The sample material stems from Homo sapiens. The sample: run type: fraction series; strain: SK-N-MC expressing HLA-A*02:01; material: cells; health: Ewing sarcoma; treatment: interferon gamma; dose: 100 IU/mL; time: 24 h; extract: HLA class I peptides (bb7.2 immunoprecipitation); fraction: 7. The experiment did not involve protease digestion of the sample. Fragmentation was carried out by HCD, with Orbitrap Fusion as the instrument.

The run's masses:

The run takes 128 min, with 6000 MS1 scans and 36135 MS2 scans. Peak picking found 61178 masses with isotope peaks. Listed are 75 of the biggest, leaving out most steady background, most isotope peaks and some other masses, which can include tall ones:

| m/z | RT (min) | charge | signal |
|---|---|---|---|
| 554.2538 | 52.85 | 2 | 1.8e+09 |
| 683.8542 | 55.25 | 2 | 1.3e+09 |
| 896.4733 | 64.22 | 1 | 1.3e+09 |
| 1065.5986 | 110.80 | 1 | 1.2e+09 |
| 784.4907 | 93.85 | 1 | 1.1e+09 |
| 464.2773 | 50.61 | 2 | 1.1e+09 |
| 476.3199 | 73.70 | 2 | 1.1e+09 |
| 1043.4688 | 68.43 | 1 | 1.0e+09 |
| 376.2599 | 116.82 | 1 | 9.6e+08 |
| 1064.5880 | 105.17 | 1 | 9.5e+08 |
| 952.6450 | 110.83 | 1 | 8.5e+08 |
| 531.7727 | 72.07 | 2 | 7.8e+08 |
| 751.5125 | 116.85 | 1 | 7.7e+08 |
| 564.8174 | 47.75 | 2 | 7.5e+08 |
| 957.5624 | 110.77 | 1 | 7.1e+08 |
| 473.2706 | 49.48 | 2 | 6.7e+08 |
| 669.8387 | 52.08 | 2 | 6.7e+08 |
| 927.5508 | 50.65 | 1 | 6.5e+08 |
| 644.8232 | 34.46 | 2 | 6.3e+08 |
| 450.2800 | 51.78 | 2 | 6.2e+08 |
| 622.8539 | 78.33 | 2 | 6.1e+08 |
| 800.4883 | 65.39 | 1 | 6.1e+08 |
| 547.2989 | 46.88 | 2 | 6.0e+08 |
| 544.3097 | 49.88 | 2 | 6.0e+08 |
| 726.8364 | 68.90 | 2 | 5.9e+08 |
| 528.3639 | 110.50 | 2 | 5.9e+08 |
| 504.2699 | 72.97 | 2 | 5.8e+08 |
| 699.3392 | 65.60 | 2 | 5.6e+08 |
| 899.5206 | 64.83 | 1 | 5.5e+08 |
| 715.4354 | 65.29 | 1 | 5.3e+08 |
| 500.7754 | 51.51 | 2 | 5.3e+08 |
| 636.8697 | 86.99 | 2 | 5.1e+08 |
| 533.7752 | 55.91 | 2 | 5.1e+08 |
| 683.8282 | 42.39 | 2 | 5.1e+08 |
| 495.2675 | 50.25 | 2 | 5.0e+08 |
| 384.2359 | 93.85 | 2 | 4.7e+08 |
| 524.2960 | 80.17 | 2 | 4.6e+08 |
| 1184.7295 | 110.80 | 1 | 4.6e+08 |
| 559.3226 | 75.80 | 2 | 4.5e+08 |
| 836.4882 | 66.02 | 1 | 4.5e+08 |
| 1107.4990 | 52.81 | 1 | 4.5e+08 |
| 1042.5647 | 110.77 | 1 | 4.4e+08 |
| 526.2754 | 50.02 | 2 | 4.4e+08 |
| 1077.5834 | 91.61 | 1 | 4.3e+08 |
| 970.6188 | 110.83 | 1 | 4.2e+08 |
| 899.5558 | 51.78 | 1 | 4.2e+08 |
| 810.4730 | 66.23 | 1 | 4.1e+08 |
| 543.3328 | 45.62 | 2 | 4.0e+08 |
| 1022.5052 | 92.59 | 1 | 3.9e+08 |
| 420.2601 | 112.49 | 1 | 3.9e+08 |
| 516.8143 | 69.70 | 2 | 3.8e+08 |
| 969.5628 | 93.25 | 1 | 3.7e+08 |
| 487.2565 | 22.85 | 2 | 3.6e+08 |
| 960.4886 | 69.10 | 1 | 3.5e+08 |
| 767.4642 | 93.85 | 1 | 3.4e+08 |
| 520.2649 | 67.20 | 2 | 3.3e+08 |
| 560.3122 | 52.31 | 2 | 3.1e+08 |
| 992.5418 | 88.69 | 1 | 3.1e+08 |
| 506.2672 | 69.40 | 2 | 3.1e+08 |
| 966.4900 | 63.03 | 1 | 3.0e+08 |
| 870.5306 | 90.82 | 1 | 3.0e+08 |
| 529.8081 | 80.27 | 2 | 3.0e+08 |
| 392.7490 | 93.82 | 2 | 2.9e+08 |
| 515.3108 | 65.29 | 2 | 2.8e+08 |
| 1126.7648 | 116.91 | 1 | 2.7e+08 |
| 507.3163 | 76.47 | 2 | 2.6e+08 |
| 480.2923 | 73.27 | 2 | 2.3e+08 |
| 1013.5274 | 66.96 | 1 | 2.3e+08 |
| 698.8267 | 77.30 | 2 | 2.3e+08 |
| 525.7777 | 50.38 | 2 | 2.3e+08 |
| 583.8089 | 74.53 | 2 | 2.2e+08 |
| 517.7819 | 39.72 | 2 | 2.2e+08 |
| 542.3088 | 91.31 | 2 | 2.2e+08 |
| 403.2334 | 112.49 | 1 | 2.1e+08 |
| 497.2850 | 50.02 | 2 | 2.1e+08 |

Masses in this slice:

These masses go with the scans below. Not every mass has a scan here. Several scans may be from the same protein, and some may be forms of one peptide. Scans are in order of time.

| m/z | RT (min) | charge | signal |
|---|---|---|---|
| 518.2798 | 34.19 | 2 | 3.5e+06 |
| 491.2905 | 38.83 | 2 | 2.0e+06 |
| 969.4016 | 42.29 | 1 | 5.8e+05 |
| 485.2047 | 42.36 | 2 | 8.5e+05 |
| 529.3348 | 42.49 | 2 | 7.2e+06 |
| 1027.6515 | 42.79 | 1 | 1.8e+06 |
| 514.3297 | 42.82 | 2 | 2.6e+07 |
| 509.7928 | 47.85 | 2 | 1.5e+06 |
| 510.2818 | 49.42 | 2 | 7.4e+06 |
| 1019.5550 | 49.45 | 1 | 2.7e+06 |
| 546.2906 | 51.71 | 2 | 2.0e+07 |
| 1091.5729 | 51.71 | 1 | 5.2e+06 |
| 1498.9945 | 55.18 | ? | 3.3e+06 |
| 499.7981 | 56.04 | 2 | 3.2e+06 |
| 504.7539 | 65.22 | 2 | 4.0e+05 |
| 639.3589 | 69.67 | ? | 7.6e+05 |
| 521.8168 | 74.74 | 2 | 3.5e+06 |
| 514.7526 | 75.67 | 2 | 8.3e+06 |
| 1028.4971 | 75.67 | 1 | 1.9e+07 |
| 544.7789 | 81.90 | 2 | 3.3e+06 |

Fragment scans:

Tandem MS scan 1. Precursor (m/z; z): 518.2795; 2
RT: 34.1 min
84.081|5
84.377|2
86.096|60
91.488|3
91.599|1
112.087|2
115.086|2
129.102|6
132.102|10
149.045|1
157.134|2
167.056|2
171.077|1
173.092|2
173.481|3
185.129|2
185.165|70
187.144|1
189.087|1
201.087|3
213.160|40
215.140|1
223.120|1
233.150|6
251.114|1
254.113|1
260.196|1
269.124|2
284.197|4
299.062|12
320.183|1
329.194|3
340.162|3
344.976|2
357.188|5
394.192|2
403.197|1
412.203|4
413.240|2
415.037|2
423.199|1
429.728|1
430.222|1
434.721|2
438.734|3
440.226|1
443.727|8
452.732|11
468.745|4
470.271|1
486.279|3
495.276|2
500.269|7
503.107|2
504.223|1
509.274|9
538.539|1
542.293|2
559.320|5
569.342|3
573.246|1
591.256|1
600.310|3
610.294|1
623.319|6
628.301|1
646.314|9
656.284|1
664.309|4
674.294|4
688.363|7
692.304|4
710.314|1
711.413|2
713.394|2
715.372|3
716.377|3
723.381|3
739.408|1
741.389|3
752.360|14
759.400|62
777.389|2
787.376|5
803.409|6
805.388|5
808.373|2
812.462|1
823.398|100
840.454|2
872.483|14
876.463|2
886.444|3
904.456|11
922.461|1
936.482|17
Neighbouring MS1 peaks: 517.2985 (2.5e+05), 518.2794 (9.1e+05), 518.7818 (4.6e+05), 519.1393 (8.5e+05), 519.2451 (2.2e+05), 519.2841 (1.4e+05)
Annotated peaks: 132.102 (y1), 233.150 (y2), 320.183 (y3), 623.319 (y5), 752.360 (y6), 823.398 (y7), 412.203 (y7²⁺), 936.482 (y8), 468.745 (y8²⁺), 213.160 (b2), 284.197 (b3), 413.240 (b4), 569.342 (b5), 716.377 (b6), 803.409 (b7), 904.456 (b8), 452.732 (b8²⁺), 215.140 (y2-H2O), 559.320 (y5-CH4SO), 688.363 (y6-CH4SO), 759.400 (y7-CH4SO), 805.388 (y7-H2O), 403.197 (y7-H2O²⁺), 872.483 (y8-CH4SO), 739.408 (b7-CH4SO), 840.454 (b8-CH4SO), 886.444 (b8-H2O), 443.727 (b8-H2O²⁺), 185.165 (a2), 876.463 (a8), 486.279 (prec-CH4SO²⁺), 509.274 (prec-H2O²⁺), 157.134 (internal LA-CO), 171.077 (internal ST-H2O), 173.092 (internal AE-CO), 185.129 (internal LA), 189.087 (internal ST), 201.087 (internal AE), 357.188 (internal AER), 470.271 (internal LAER), 504.223 (internal AERM(+15.99)), 86.096 (immonium L/I), 112.087 (immonium R-NH3)
Ranked matches:
* VLAERM(+15.99)STI (firm)
Source protein: Nesprin-1 (SYNE1, Q8NF91)

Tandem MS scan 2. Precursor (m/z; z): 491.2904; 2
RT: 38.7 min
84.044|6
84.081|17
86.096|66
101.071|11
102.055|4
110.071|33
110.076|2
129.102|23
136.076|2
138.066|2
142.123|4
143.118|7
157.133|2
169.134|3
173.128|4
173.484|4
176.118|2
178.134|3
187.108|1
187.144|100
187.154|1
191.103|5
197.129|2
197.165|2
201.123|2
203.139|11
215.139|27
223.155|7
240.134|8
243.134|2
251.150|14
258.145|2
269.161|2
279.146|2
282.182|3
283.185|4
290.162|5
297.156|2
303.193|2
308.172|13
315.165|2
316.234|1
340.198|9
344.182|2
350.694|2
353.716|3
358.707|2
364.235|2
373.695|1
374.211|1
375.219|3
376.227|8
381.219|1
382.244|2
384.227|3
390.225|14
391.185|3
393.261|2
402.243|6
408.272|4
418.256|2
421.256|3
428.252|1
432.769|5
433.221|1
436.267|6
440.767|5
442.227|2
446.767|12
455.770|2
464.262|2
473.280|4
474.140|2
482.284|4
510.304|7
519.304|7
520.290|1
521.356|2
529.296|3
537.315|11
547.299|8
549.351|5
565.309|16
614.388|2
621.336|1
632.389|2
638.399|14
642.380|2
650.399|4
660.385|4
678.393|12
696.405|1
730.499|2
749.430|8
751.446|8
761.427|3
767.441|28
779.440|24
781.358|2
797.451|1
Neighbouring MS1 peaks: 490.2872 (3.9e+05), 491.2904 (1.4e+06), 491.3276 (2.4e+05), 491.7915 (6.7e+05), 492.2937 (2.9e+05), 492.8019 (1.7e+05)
Annotated peaks: 203.139 (y2), 340.198 (y3), 510.304 (y5), 638.399 (y6), 767.441 (y7), 384.227 (y7²⁺), 440.767 (y8²⁺), 215.139 (b2), 344.182 (b3), 529.296 (b5), 642.380 (b6), 779.440 (b7), 390.225 (b7²⁺), 446.767 (b8²⁺), 749.430 (y7-H2O), 375.219 (y7-H2O²⁺), 197.129 (b2-H2O), 761.427 (b7-H2O), 381.219 (b7-H2O²⁺), 187.144 (a2), 614.388 (a6), 751.446 (a7), 482.284 (prec-H2O²⁺), 223.155 (internal LH-CO), 240.134 (internal EK-H2O), 243.134 (internal LE), 251.150 (internal LH), 258.145 (internal EK), 297.156 (internal EKG-H2O), 308.172 (internal GLH), 315.165 (internal EKG), 364.235 (internal LHL), 421.256 (internal GLHL), 428.252 (internal LEKG), 436.267 (internal KGLH), 84.044 (immonium E-H2O), 84.081 (immonium K-NH3), 86.096 (immonium L/I), 102.055 (immonium E), 110.071 (immonium H)
Ranked matches:
* TLEKGLHLA (firm)
Source protein: Nesprin-1 (SYNE1, Q8NF91)

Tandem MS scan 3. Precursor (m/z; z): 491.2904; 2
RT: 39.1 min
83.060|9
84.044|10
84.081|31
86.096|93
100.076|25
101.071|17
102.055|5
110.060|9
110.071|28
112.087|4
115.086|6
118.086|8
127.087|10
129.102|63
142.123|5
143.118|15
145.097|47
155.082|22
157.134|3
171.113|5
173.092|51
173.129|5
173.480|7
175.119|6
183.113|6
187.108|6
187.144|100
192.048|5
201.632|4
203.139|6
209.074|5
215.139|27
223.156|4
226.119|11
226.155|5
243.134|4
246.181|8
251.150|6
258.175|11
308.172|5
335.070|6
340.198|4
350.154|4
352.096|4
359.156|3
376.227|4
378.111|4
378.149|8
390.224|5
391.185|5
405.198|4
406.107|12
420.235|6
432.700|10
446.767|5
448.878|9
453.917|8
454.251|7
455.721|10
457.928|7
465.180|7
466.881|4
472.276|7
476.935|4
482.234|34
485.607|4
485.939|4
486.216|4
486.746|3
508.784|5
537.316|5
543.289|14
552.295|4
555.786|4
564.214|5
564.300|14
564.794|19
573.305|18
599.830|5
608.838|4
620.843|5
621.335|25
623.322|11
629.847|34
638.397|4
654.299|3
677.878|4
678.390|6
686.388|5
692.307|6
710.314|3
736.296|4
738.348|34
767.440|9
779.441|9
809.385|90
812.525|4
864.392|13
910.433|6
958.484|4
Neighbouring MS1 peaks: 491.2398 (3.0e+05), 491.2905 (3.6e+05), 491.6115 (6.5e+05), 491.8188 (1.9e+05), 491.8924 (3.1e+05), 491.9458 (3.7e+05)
The same precursor as scan 2 and at about the same time. Recurring here: that scan's b2, b7, b7²⁺, b8²⁺, y2, y3, y6 and y7.
Annotated peaks: 203.139 (y2), 340.198 (y3), 638.397 (y6), 767.440 (y7), 215.139 (b2), 472.276 (b4), 779.441 (b7), 390.224 (b7²⁺), 446.767 (b8²⁺), 187.144 (a2), 308.172 (internal GLH), 84.044 (immonium E-H2O), 84.081 (immonium K-NH3), 86.096 (immonium L/I), 102.055 (immonium E), 110.071 (immonium H)
Ranked matches:
* TLEKGLHLA (good)
Source protein: Nesprin-1 (SYNE1, Q8NF91)

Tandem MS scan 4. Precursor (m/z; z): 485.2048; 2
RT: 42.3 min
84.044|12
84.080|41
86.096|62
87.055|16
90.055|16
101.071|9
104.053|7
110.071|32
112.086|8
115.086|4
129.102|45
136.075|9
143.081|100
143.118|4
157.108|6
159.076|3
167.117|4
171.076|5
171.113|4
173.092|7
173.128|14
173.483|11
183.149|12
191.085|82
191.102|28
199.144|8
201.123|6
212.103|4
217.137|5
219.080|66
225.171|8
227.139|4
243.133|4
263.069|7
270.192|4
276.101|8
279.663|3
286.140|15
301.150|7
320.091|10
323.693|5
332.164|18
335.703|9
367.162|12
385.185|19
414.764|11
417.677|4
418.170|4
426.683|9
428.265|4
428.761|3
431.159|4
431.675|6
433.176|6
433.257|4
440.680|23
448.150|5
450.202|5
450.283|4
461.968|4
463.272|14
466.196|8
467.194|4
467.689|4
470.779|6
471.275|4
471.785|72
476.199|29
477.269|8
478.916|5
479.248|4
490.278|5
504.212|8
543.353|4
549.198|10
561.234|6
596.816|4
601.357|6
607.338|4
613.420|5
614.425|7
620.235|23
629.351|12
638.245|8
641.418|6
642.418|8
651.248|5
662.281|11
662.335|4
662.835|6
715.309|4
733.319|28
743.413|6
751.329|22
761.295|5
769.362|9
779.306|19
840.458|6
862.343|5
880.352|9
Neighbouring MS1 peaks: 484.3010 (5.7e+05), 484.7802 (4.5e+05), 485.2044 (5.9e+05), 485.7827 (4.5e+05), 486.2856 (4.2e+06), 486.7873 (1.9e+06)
Annotated peaks: 90.055 (y1), 191.102 (y2), 466.196 (y4), 638.245 (y6), 751.329 (y7), 219.080 (b2), 332.164 (b3), 504.212 (b5), 651.248 (b6), 779.306 (b7), 880.352 (b8), 173.092 (y2-H2O), 301.150 (y3-H2O), 620.235 (y6-H2O), 733.319 (y7-H2O), 715.309 (b7-CH4SO), 761.295 (b7-H2O), 862.343 (b8-H2O), 191.085 (a2), 476.199 (prec-H2O²⁺), 286.140 (internal LGD), 320.091 (internal GDM(+15.99)), 433.176 (internal LGDM(+15.99)), 448.150 (internal GDM(+15.99)Q), 84.044 (immonium Q-NH3), 86.096 (immonium L/I), 101.071 (immonium Q), 104.053 (immonium M)
Ranked matches:
* SMLGDM(+15.99)QTA (firm)
Source protein: Kelch-like protein 12 (KLHL12, Q53G59)

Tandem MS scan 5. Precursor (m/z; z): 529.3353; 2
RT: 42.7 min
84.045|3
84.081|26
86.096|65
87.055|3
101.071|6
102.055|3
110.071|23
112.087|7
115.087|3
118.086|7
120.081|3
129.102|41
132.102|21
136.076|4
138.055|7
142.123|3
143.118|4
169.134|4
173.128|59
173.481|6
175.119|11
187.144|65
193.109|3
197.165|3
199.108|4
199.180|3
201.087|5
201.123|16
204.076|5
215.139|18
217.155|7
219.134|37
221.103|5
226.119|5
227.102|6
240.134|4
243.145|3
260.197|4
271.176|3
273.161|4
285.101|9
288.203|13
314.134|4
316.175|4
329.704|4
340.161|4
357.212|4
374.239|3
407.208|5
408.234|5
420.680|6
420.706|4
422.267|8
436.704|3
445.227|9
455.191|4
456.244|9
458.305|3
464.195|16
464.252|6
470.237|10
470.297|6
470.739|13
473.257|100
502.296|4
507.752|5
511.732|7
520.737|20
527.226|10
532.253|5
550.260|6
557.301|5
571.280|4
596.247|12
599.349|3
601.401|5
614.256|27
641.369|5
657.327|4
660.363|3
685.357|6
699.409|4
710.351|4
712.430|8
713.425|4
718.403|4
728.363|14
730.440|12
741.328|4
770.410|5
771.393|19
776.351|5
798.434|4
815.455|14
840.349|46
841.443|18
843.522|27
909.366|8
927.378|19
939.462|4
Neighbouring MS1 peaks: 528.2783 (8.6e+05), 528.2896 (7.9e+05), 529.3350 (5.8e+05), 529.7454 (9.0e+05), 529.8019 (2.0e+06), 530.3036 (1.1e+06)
Annotated peaks: 132.102 (y1), 260.197 (y2), 374.239 (y3), 601.401 (y5), 730.440 (y6), 843.522 (y7), 422.267 (y7²⁺), 215.139 (b2), 357.212 (y3-NH3), 712.430 (y6-H2O), 713.425 (y6-NH3), 470.297 (y8-NH3²⁺), 187.144 (a2), 84.045 (immonium E-H2O), 84.081 (immonium K-NH3), 86.096 (immonium L/I), 87.055 (immonium N), 102.055 (immonium E)
Ranked matches:
* TIIEKVNKL (fair)
Source protein: Nesprin-1 (SYNE1, Q8NF91), if the peptide is right

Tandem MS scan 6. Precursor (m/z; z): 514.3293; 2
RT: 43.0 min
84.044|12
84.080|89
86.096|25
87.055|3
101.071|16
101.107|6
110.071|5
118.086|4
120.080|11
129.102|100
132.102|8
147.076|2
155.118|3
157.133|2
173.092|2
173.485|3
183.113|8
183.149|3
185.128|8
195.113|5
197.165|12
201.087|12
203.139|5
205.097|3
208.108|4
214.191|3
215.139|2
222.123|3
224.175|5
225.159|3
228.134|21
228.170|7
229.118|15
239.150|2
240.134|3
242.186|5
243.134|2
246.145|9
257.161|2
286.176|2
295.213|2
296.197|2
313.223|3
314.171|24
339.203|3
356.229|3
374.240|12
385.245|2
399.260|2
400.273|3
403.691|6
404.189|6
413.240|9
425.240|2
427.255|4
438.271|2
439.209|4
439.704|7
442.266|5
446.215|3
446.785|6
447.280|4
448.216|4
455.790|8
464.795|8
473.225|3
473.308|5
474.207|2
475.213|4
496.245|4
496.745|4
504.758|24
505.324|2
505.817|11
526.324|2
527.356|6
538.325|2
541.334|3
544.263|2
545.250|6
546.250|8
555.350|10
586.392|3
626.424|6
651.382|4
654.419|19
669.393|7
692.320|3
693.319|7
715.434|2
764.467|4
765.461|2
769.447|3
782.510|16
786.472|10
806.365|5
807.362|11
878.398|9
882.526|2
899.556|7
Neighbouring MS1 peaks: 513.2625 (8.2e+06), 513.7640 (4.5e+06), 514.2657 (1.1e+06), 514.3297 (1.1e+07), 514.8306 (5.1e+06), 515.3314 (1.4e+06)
Annotated peaks: 118.086 (y1), 246.145 (y2), 374.240 (y3), 473.308 (y4), 586.392 (y5), 715.434 (y6), 786.472 (y7), 899.556 (y8), 242.186 (b2), 313.223 (b3), 442.266 (b4), 555.350 (b5), 654.419 (b6), 782.510 (b7), 455.790 (b8²⁺), 228.134 (y2-H2O), 229.118 (y2-NH3), 356.229 (y3-H2O), 769.447 (y7-NH3), 882.526 (y8-NH3), 224.175 (b2-H2O), 225.159 (b2-NH3), 295.213 (b3-H2O), 296.197 (b3-NH3), 425.240 (b4-NH3), 538.325 (b5-NH3), 446.785 (b8-H2O²⁺), 447.280 (b8-NH3²⁺), 101.107 (a1), 214.191 (a2), 527.356 (a5), 626.424 (a6), 505.324 (prec-H2O²⁺), 505.817 (prec-NH3²⁺), 314.171 (internal LAE), 413.240 (internal AEIV), 427.255 (internal LAEI), 84.044 (immonium E-H2O), 84.080 (immonium K-NH3), 86.096 (immonium L/I), 101.071 (immonium Q)
Ranked matches:
* KLAEIVKQV (firm)
Source protein: MAP kinase-activated protein kinase 5 (MAPKAPK5, Q8IW41)

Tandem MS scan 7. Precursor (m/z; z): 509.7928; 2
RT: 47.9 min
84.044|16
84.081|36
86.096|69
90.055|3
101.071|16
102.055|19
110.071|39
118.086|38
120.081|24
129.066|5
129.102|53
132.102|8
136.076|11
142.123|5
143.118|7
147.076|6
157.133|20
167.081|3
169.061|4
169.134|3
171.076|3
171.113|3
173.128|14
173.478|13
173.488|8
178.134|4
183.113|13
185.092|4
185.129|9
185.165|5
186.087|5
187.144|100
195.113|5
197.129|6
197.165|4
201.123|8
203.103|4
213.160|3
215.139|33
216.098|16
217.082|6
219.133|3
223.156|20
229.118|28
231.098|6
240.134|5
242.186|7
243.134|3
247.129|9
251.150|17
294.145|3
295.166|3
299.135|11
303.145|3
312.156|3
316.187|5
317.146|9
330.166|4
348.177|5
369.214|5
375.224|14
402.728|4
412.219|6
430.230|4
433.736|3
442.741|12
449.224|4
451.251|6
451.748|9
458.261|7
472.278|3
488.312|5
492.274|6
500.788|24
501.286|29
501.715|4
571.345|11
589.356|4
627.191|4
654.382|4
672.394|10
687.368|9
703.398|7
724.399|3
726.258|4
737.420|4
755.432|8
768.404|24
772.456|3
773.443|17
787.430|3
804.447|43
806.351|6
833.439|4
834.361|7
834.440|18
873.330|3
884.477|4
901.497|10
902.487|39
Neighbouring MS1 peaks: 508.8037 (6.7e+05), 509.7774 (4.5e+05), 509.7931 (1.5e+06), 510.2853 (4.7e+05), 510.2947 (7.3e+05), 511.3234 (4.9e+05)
Annotated peaks: 118.086 (y1), 247.129 (y2), 375.224 (y3), 488.312 (y4), 589.356 (y5), 703.398 (y6), 804.447 (y7), 402.728 (y7²⁺), 215.139 (b2), 316.187 (b3), 430.230 (b4), 772.456 (b7), 901.497 (b8), 451.251 (b8²⁺), 229.118 (y2-H2O), 571.345 (y5-H2O), 197.129 (b2-H2O), 412.219 (b4-H2O), 755.432 (b7-NH3), 884.477 (b8-NH3), 442.741 (b8-NH3²⁺), 187.144 (a2), 500.788 (prec-H2O²⁺), 216.098 (internal TN), 242.186 (internal LK), 299.135 (internal TNT-H2O), 317.146 (internal TNT), 472.278 (internal TLKE), 84.044 (immonium E-H2O), 84.081 (immonium K-NH3), 86.096 (immonium L/I), 102.055 (immonium E), 501.286 (prec-H2O²⁺ iso1)
Ranked matches:
* TLTNTLKEV (firm)
Source protein: Nesprin-1 (SYNE1, Q8NF91)

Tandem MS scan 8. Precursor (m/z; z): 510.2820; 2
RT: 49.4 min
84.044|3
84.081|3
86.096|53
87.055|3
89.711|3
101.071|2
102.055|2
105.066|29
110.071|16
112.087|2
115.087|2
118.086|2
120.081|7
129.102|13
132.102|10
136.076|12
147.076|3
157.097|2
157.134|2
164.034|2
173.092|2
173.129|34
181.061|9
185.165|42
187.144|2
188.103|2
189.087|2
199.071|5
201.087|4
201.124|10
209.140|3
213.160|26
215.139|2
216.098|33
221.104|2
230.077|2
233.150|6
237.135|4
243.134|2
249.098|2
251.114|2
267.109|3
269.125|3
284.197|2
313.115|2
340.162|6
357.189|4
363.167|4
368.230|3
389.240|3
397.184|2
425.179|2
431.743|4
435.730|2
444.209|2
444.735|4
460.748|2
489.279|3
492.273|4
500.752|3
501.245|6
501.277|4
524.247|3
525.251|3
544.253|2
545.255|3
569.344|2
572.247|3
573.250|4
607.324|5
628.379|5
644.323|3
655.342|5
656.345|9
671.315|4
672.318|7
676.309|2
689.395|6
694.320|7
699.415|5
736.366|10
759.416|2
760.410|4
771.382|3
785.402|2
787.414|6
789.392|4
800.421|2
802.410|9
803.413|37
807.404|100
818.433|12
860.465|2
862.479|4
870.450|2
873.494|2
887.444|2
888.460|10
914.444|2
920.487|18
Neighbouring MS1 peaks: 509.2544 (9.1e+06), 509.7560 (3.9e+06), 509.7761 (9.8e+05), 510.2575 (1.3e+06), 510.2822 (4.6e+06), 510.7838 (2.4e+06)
Against scan 1, the neutral mass is about 16.00 Da lighter. Recurring here: scan 1's b2, b3, b5, y1 and y2. Shifted by that mass, divided by the ion's charge: scan 1's b7 to 787.414, b8 to 888.460, b8²⁺ to 444.735, y5 to 607.324, y6 to 736.366.
Annotated peaks: 132.102 (y1), 233.150 (y2), 607.324 (y5), 736.366 (y6), 807.404 (y7), 920.487 (y8), 460.748 (y8²⁺), 213.160 (b2), 284.197 (b3), 569.344 (b5), 787.414 (b7), 888.460 (b8), 444.735 (b8²⁺), 215.139 (y2-H2O), 789.392 (y7-H2O), 870.450 (b8-H2O), 435.730 (b8-H2O²⁺), 185.165 (a2), 759.416 (a7), 860.465 (a8), 501.277 (prec-H2O²⁺), 173.092 (internal AE-CO), 189.087 (internal ST), 201.087 (internal AE), 357.189 (internal AER), 84.044 (immonium E-H2O), 86.096 (immonium L/I), 102.055 (immonium E), 112.087 (immonium R-NH3)
Ranked matches:
* VLAERMSTI (firm)
Source protein: Nesprin-1 (SYNE1, Q8NF91)

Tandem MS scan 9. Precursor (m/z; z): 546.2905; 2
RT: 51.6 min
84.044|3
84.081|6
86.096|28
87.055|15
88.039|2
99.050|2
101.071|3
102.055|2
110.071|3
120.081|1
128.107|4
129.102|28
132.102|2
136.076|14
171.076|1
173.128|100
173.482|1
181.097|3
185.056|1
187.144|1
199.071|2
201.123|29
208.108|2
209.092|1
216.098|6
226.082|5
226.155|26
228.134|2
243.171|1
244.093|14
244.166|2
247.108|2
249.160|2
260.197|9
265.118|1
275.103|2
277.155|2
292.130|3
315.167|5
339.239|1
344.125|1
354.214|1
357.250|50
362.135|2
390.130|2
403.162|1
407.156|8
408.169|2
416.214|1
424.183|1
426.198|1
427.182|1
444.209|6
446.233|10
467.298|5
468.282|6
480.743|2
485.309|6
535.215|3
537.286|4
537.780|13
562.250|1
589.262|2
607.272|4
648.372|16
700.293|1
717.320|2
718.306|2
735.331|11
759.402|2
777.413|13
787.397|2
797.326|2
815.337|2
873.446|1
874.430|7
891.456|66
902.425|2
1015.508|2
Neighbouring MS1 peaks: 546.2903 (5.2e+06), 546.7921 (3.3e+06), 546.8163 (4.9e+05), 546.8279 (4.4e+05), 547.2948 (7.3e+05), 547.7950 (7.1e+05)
Annotated peaks: 132.102 (y1), 260.197 (y2), 357.250 (y3), 485.309 (y4), 648.372 (y5), 777.413 (y6), 891.456 (y7), 446.233 (y7²⁺), 201.123 (b2), 315.167 (b3), 444.209 (b4), 607.272 (b5), 735.331 (b6), 480.743 (b8²⁺), 243.171 (y2-NH3), 339.239 (y3-H2O), 467.298 (y4-H2O), 468.282 (y4-NH3), 759.402 (y6-H2O), 873.446 (y7-H2O), 874.430 (y7-NH3), 426.198 (b4-H2O), 427.182 (b4-NH3), 589.262 (b5-H2O), 717.320 (b6-H2O), 718.306 (b6-NH3), 173.128 (a2), 416.214 (a4), 537.286 (prec-H2O²⁺), 537.780 (prec-NH3²⁺), 216.098 (internal NE-CO), 226.082 (internal NE-H2O), 226.155 (internal PK), 228.134 (internal LN), 244.093 (internal NE), 292.130 (internal YQ), 354.214 (internal QPK), 407.156 (internal NEY), 535.215 (internal NEYQ), 84.044 (immonium E-H2O), 84.081 (immonium K-NH3), 86.096 (immonium L/I), 87.055 (immonium N), 101.071 (immonium Q), 102.055 (immonium E), 136.076 (immonium Y)
Ranked matches:
* SLNEYQPKL (firm)
Source protein: Nesprin-1 (SYNE1, Q8NF91)

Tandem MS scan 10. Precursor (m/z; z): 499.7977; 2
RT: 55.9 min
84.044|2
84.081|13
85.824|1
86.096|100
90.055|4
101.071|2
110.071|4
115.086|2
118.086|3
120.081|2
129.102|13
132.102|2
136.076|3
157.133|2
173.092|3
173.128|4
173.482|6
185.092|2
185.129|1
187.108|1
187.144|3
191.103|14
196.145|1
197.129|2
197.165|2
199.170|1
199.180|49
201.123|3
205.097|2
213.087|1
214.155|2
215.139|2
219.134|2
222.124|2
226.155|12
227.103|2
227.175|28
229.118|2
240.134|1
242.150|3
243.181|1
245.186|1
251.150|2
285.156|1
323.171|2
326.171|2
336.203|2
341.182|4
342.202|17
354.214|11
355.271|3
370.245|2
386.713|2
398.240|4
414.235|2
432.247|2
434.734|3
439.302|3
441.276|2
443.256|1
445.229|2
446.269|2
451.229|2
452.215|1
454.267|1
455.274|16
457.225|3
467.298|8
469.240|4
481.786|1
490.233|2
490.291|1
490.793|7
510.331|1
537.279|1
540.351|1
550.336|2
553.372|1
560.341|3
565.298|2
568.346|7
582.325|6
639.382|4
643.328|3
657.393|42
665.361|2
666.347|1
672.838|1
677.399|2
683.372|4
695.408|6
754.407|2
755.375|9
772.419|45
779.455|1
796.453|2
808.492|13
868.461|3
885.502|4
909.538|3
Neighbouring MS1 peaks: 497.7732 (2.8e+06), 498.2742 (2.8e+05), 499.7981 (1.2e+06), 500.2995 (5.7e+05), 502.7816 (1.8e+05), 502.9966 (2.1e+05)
Annotated peaks: 90.055 (y1), 191.103 (y2), 432.247 (y4), 560.341 (y5), 657.393 (y6), 772.419 (y7), 386.713 (y7²⁺), 885.502 (y8), 443.256 (y8²⁺), 227.175 (b2), 342.202 (b3), 695.408 (b6), 808.492 (b7), 909.538 (b8), 455.274 (b8²⁺), 173.092 (y2-H2O), 414.235 (y4-H2O), 639.382 (y6-H2O), 754.407 (y7-H2O), 677.399 (b6-H2O), 446.269 (b8-H2O²⁺), 199.180 (a2), 490.793 (prec-H2O²⁺), 185.092 (internal DP-CO), 187.144 (internal LT-CO), 197.129 (internal LT-H2O), 201.123 (internal LD-CO), 213.087 (internal DP), 214.155 (internal QL-CO), 215.139 (internal LT), 226.155 (internal PK), 229.118 (internal LD), 242.150 (internal QL), 326.171 (internal LDP), 341.182 (internal DPK), 354.214 (internal PKQ), 370.245 (internal KQL), 454.267 (internal LDPK), 467.298 (internal PKQL), 469.240 (internal DPKQ), 568.346 (internal PKQLT), 84.044 (immonium Q-NH3), 84.081 (immonium K-NH3), 86.096 (immonium L/I), 101.071 (immonium Q)
Ranked matches:
* LLDPKQLTA (firm)
Source protein: TBCC domain-containing protein 1 (TBCCD1, Q9NVR7)
Probable second peptide in the scan: KILPTPETV (2+, m/z 499.30): 118.086 (y1), 219.134 (y2), 355.271 (b3), 445.229 (y4), 553.372 (b5), 643.328 (y6)

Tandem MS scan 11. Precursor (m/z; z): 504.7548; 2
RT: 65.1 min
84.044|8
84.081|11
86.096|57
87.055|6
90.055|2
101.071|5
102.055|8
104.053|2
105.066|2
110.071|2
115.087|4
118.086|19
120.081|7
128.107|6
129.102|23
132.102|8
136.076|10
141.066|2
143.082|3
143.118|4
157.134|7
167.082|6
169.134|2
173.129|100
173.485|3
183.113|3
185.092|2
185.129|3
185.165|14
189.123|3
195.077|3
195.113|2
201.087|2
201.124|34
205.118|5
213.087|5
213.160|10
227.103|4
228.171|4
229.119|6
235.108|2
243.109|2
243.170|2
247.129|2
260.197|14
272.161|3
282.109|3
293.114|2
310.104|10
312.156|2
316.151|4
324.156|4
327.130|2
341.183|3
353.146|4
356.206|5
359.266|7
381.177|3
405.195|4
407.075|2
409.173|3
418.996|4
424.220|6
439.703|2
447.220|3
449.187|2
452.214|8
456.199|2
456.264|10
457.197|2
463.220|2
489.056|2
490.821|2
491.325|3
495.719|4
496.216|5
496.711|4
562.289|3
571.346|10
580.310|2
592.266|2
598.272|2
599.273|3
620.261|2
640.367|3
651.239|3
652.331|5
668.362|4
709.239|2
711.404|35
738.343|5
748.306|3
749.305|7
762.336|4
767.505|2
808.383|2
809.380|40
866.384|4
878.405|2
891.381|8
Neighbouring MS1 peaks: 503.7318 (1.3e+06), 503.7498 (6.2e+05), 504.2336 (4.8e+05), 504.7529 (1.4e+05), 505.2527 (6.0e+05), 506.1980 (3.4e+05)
Annotated peaks: 118.086 (y1), 205.118 (y2), 447.220 (y4), 808.383 (y7), 201.124 (b2), 316.151 (b3), 463.220 (b4), 562.289 (b5), 183.113 (b2-H2O), 173.129 (a2), 84.044 (immonium Q-NH3), 87.055 (immonium N), 101.071 (immonium Q), 120.081 (immonium F)
Ranked matches:
* TVDFVNQSV (good)
Source protein: Nesprin-1 (SYNE1, Q8NF91)

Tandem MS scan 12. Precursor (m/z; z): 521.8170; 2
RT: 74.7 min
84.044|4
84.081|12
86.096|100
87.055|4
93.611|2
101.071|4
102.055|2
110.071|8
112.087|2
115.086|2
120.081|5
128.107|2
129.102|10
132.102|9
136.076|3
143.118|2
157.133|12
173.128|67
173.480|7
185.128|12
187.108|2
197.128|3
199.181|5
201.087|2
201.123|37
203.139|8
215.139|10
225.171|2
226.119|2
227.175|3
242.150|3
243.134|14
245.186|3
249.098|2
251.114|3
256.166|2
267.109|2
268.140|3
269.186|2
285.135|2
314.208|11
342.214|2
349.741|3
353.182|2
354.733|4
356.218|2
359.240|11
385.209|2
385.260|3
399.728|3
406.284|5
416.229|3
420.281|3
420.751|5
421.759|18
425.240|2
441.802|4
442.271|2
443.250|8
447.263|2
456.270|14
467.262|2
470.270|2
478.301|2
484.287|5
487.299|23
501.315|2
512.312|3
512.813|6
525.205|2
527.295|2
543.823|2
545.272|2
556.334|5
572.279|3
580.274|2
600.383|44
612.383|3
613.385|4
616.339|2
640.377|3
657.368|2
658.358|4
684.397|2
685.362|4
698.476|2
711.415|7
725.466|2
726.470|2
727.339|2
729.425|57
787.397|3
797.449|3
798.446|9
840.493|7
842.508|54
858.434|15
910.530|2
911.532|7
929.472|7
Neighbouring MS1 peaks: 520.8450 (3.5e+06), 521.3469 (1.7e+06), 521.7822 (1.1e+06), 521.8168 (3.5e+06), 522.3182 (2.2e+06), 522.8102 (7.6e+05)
Annotated peaks: 132.102 (y1), 203.139 (y2), 359.240 (y3), 487.299 (y4), 600.383 (y5), 729.425 (y6), 842.508 (y7), 421.759 (y7²⁺), 478.301 (y8²⁺), 201.123 (b2), 314.208 (b3), 443.250 (b4), 556.334 (b5), 684.397 (b6), 840.493 (b7), 420.751 (b7²⁺), 911.532 (b8), 456.270 (b8²⁺), 185.128 (y2-H2O), 342.214 (y3-NH3), 470.270 (y4-NH3), 711.415 (y6-H2O), 425.240 (b4-H2O), 447.263 (b8-H2O²⁺), 173.128 (a2), 512.813 (prec-H2O²⁺), 199.181 (internal LL-CO), 215.139 (internal LE-CO), 227.175 (internal LL), 242.150 (internal LQ), 243.134 (internal LE), 356.218 (internal LLE), 527.295 (internal ELQR), 84.044 (immonium E-H2O), 86.096 (immonium L/I), 101.071 (immonium Q), 102.055 (immonium E), 112.087 (immonium R-NH3)
Ranked matches:
* SLLELQRAL (firm)
Source protein: Nesprin-1 (SYNE1, Q8NF91)

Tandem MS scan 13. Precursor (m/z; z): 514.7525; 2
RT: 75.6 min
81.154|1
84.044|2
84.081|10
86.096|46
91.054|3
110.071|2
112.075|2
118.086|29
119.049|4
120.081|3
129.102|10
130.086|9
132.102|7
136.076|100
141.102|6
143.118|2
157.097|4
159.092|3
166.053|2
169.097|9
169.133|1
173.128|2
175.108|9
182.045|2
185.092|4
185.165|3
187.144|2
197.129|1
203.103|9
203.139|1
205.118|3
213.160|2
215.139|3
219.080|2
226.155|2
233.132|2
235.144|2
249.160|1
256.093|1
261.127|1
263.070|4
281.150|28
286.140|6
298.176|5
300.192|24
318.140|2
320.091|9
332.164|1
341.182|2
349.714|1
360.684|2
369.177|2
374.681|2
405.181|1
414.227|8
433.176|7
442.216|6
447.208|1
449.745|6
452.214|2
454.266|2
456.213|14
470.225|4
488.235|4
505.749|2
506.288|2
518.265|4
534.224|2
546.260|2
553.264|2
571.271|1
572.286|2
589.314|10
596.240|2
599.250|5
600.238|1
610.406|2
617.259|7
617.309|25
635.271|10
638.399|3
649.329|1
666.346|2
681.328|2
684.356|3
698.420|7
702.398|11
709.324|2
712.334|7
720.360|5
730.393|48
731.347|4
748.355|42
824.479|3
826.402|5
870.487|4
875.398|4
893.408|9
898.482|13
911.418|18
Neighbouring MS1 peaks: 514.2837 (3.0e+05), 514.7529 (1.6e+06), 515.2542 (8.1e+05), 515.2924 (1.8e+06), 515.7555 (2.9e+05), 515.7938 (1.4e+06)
Annotated peaks: 118.086 (y1), 281.150 (y2), 826.402 (y7), 203.103 (b2), 488.235 (b5), 635.271 (b6), 748.355 (b7), 911.418 (b8), 185.092 (b2-H2O), 298.176 (b3-H2O), 470.225 (b5-H2O), 571.271 (b6-CH4SO), 617.259 (b6-H2O), 684.356 (b7-CH4SO), 893.408 (b8-H2O), 175.108 (a2), 720.360 (a7), 505.749 (prec-H2O²⁺), 187.144 (internal TL-CO), 197.129 (internal TL-H2O), 215.139 (internal TL), 233.132 (internal M(+15.99)I-CO), 261.127 (internal M(+15.99)I), 263.070 (internal DM(+15.99)), 286.140 (internal LGD), 320.091 (internal GDM(+15.99)), 433.176 (internal LGDM(+15.99)), 86.096 (immonium L/I), 136.076 (immonium Y)
Ranked matches:
* TTLGDM(+15.99)IYV (firm)
Source protein: Kelch-like protein 12 (KLHL12, Q53G59)
Probable second peptide in the scan: RMLSELPAL (2+, m/z 515.29): 132.102 (y1), 203.139 (y2), 300.192 (y3), 617.309 (b5), 730.393 (b6), 898.482 (b8)

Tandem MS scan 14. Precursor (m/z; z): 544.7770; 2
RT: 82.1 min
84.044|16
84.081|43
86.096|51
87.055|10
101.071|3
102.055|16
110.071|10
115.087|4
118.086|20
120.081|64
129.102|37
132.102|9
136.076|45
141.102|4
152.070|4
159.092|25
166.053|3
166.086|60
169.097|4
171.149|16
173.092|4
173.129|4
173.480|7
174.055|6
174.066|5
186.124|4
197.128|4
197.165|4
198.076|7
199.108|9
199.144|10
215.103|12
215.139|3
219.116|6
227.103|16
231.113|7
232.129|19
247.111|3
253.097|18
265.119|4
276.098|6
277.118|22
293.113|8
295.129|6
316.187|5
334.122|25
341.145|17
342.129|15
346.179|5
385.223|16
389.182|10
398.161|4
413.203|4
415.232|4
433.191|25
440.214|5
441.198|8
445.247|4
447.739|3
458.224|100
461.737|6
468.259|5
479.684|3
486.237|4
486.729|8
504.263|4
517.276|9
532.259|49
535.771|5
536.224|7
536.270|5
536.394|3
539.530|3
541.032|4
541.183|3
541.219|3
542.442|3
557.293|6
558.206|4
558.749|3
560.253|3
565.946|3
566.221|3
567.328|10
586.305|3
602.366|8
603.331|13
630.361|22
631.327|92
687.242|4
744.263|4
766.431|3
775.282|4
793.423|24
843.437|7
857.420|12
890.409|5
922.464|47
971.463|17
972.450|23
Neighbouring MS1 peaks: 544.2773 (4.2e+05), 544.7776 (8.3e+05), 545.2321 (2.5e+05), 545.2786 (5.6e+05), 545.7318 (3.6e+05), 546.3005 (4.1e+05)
Annotated peaks: 118.086 (y1), 232.129 (y2), 458.224 (y4), 557.293 (y5), 890.409 (y7), 199.144 (b2), 385.223 (b3), 532.259 (b4), 631.327 (b5), 857.420 (b7), 971.463 (b8), 215.103 (y2-NH3), 440.214 (y4-H2O), 441.198 (y4-NH3), 972.450 (y8-NH3), 468.259 (b4-CH4SO), 567.328 (b5-CH4SO), 793.423 (b7-CH4SO), 171.149 (a2), 504.263 (a4), 603.331 (a5), 535.771 (prec-H2O²⁺), 341.145 (internal PEN), 433.191 (internal VWM(+15.99)), 84.044 (immonium E-H2O), 87.055 (immonium N), 102.055 (immonium E), 159.092 (immonium W), 536.270 (prec-H2O²⁺ iso1)
Ranked matches:
* VVWM(+15.99)VPENV (firm)
Source protein: EH domain-binding protein 1-like protein 1 (EHBP1L1, Q8N3D4)

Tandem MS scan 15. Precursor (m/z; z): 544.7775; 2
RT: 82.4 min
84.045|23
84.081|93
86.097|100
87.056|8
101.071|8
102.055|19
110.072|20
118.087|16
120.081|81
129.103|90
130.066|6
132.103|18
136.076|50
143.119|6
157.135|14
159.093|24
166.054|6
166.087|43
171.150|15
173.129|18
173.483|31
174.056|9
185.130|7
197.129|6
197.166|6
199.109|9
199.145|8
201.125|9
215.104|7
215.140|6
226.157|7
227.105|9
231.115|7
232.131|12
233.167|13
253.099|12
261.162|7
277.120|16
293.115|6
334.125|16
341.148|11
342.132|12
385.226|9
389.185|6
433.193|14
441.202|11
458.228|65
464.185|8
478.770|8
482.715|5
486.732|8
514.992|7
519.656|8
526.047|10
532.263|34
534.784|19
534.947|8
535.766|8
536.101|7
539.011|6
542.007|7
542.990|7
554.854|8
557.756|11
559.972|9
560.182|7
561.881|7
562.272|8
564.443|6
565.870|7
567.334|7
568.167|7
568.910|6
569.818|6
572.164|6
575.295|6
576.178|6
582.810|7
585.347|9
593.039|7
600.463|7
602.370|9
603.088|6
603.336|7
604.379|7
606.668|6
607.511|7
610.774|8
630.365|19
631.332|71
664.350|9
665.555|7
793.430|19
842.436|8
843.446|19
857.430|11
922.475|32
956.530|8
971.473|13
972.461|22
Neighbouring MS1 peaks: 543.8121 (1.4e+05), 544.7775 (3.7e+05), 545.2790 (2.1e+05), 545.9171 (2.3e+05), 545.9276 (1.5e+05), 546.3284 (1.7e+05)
The same precursor as scan 14 and at about the same time. Recurring here: that scan's b3, b4, b5, b7, b8, y1, y2 and y4.
Annotated peaks: 118.087 (y1), 232.131 (y2), 458.228 (y4), 199.145 (b2), 385.226 (b3), 532.263 (b4), 631.332 (b5), 857.430 (b7), 971.473 (b8), 215.104 (y2-NH3), 441.202 (y4-NH3), 972.461 (y8-NH3), 567.334 (b5-CH4SO), 793.430 (b7-CH4SO), 171.150 (a2), 603.336 (a5), 341.148 (internal PEN), 433.193 (internal VWM(+15.99)), 84.045 (immonium E-H2O), 87.056 (immonium N), 102.055 (immonium E), 159.093 (immonium W)
Ranked matches:
* VVWM(+15.99)VPENV (firm)
Source protein: EH domain-binding protein 1-like protein 1 (EHBP1L1, Q8N3D4)

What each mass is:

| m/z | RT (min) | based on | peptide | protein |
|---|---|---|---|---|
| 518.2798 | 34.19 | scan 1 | VLAERM(+15.99)STI | SYNE1 |
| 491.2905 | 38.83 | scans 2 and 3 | TLEKGLHLA | SYNE1 |
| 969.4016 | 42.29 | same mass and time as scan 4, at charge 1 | SMLGDM(+15.99)QTA | KLHL12 |
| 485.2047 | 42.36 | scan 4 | SMLGDM(+15.99)QTA | KLHL12 |
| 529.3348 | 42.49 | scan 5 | TIIEKVNKL (uncertain) | SYNE1, if the peptide is right |
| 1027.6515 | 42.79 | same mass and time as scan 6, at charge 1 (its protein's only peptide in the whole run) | KLAEIVKQV | MAPKAPK5 (rests on one peptide) |
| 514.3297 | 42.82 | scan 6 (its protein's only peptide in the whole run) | KLAEIVKQV | MAPKAPK5 (rests on one peptide) |
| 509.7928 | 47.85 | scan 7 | TLTNTLKEV | SYNE1 |
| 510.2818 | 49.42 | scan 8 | VLAERMSTI | SYNE1 |
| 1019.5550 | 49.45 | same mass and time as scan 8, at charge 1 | VLAERMSTI | SYNE1 |
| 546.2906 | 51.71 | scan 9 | SLNEYQPKL | SYNE1 |
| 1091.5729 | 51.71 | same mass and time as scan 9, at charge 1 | SLNEYQPKL | SYNE1 |
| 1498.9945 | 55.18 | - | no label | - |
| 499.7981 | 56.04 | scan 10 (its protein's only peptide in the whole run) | LLDPKQLTA | TBCCD1 (rests on one peptide) |
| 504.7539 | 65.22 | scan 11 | TVDFVNQSV | SYNE1 |
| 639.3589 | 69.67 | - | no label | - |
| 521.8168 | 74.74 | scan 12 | SLLELQRAL | SYNE1 |
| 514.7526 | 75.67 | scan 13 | TTLGDM(+15.99)IYV | KLHL12 |
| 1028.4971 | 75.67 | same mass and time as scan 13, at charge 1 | TTLGDM(+15.99)IYV | KLHL12 |
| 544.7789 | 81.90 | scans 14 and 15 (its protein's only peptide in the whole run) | VVWM(+15.99)VPENV | EHBP1L1 (rests on one peptide) |

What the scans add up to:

- Scans 1, 2, 3, 7, 8, 9, 11 and 12: 6 peptides of Nesprin-1 (SYNE1, Q8NF91). These scans cover residues 3810-3818, 6049-6057, 6175-6183, 6738-6746, 6966-6974 and 7208-7216 of its 8797 residues. Scan 5 may belong here too.
- Scans 4 and 13: 2 peptides of Kelch-like protein 12 (KLHL12, Q53G59). These scans cover residues 375-383 and 407-415 of its 568 residues.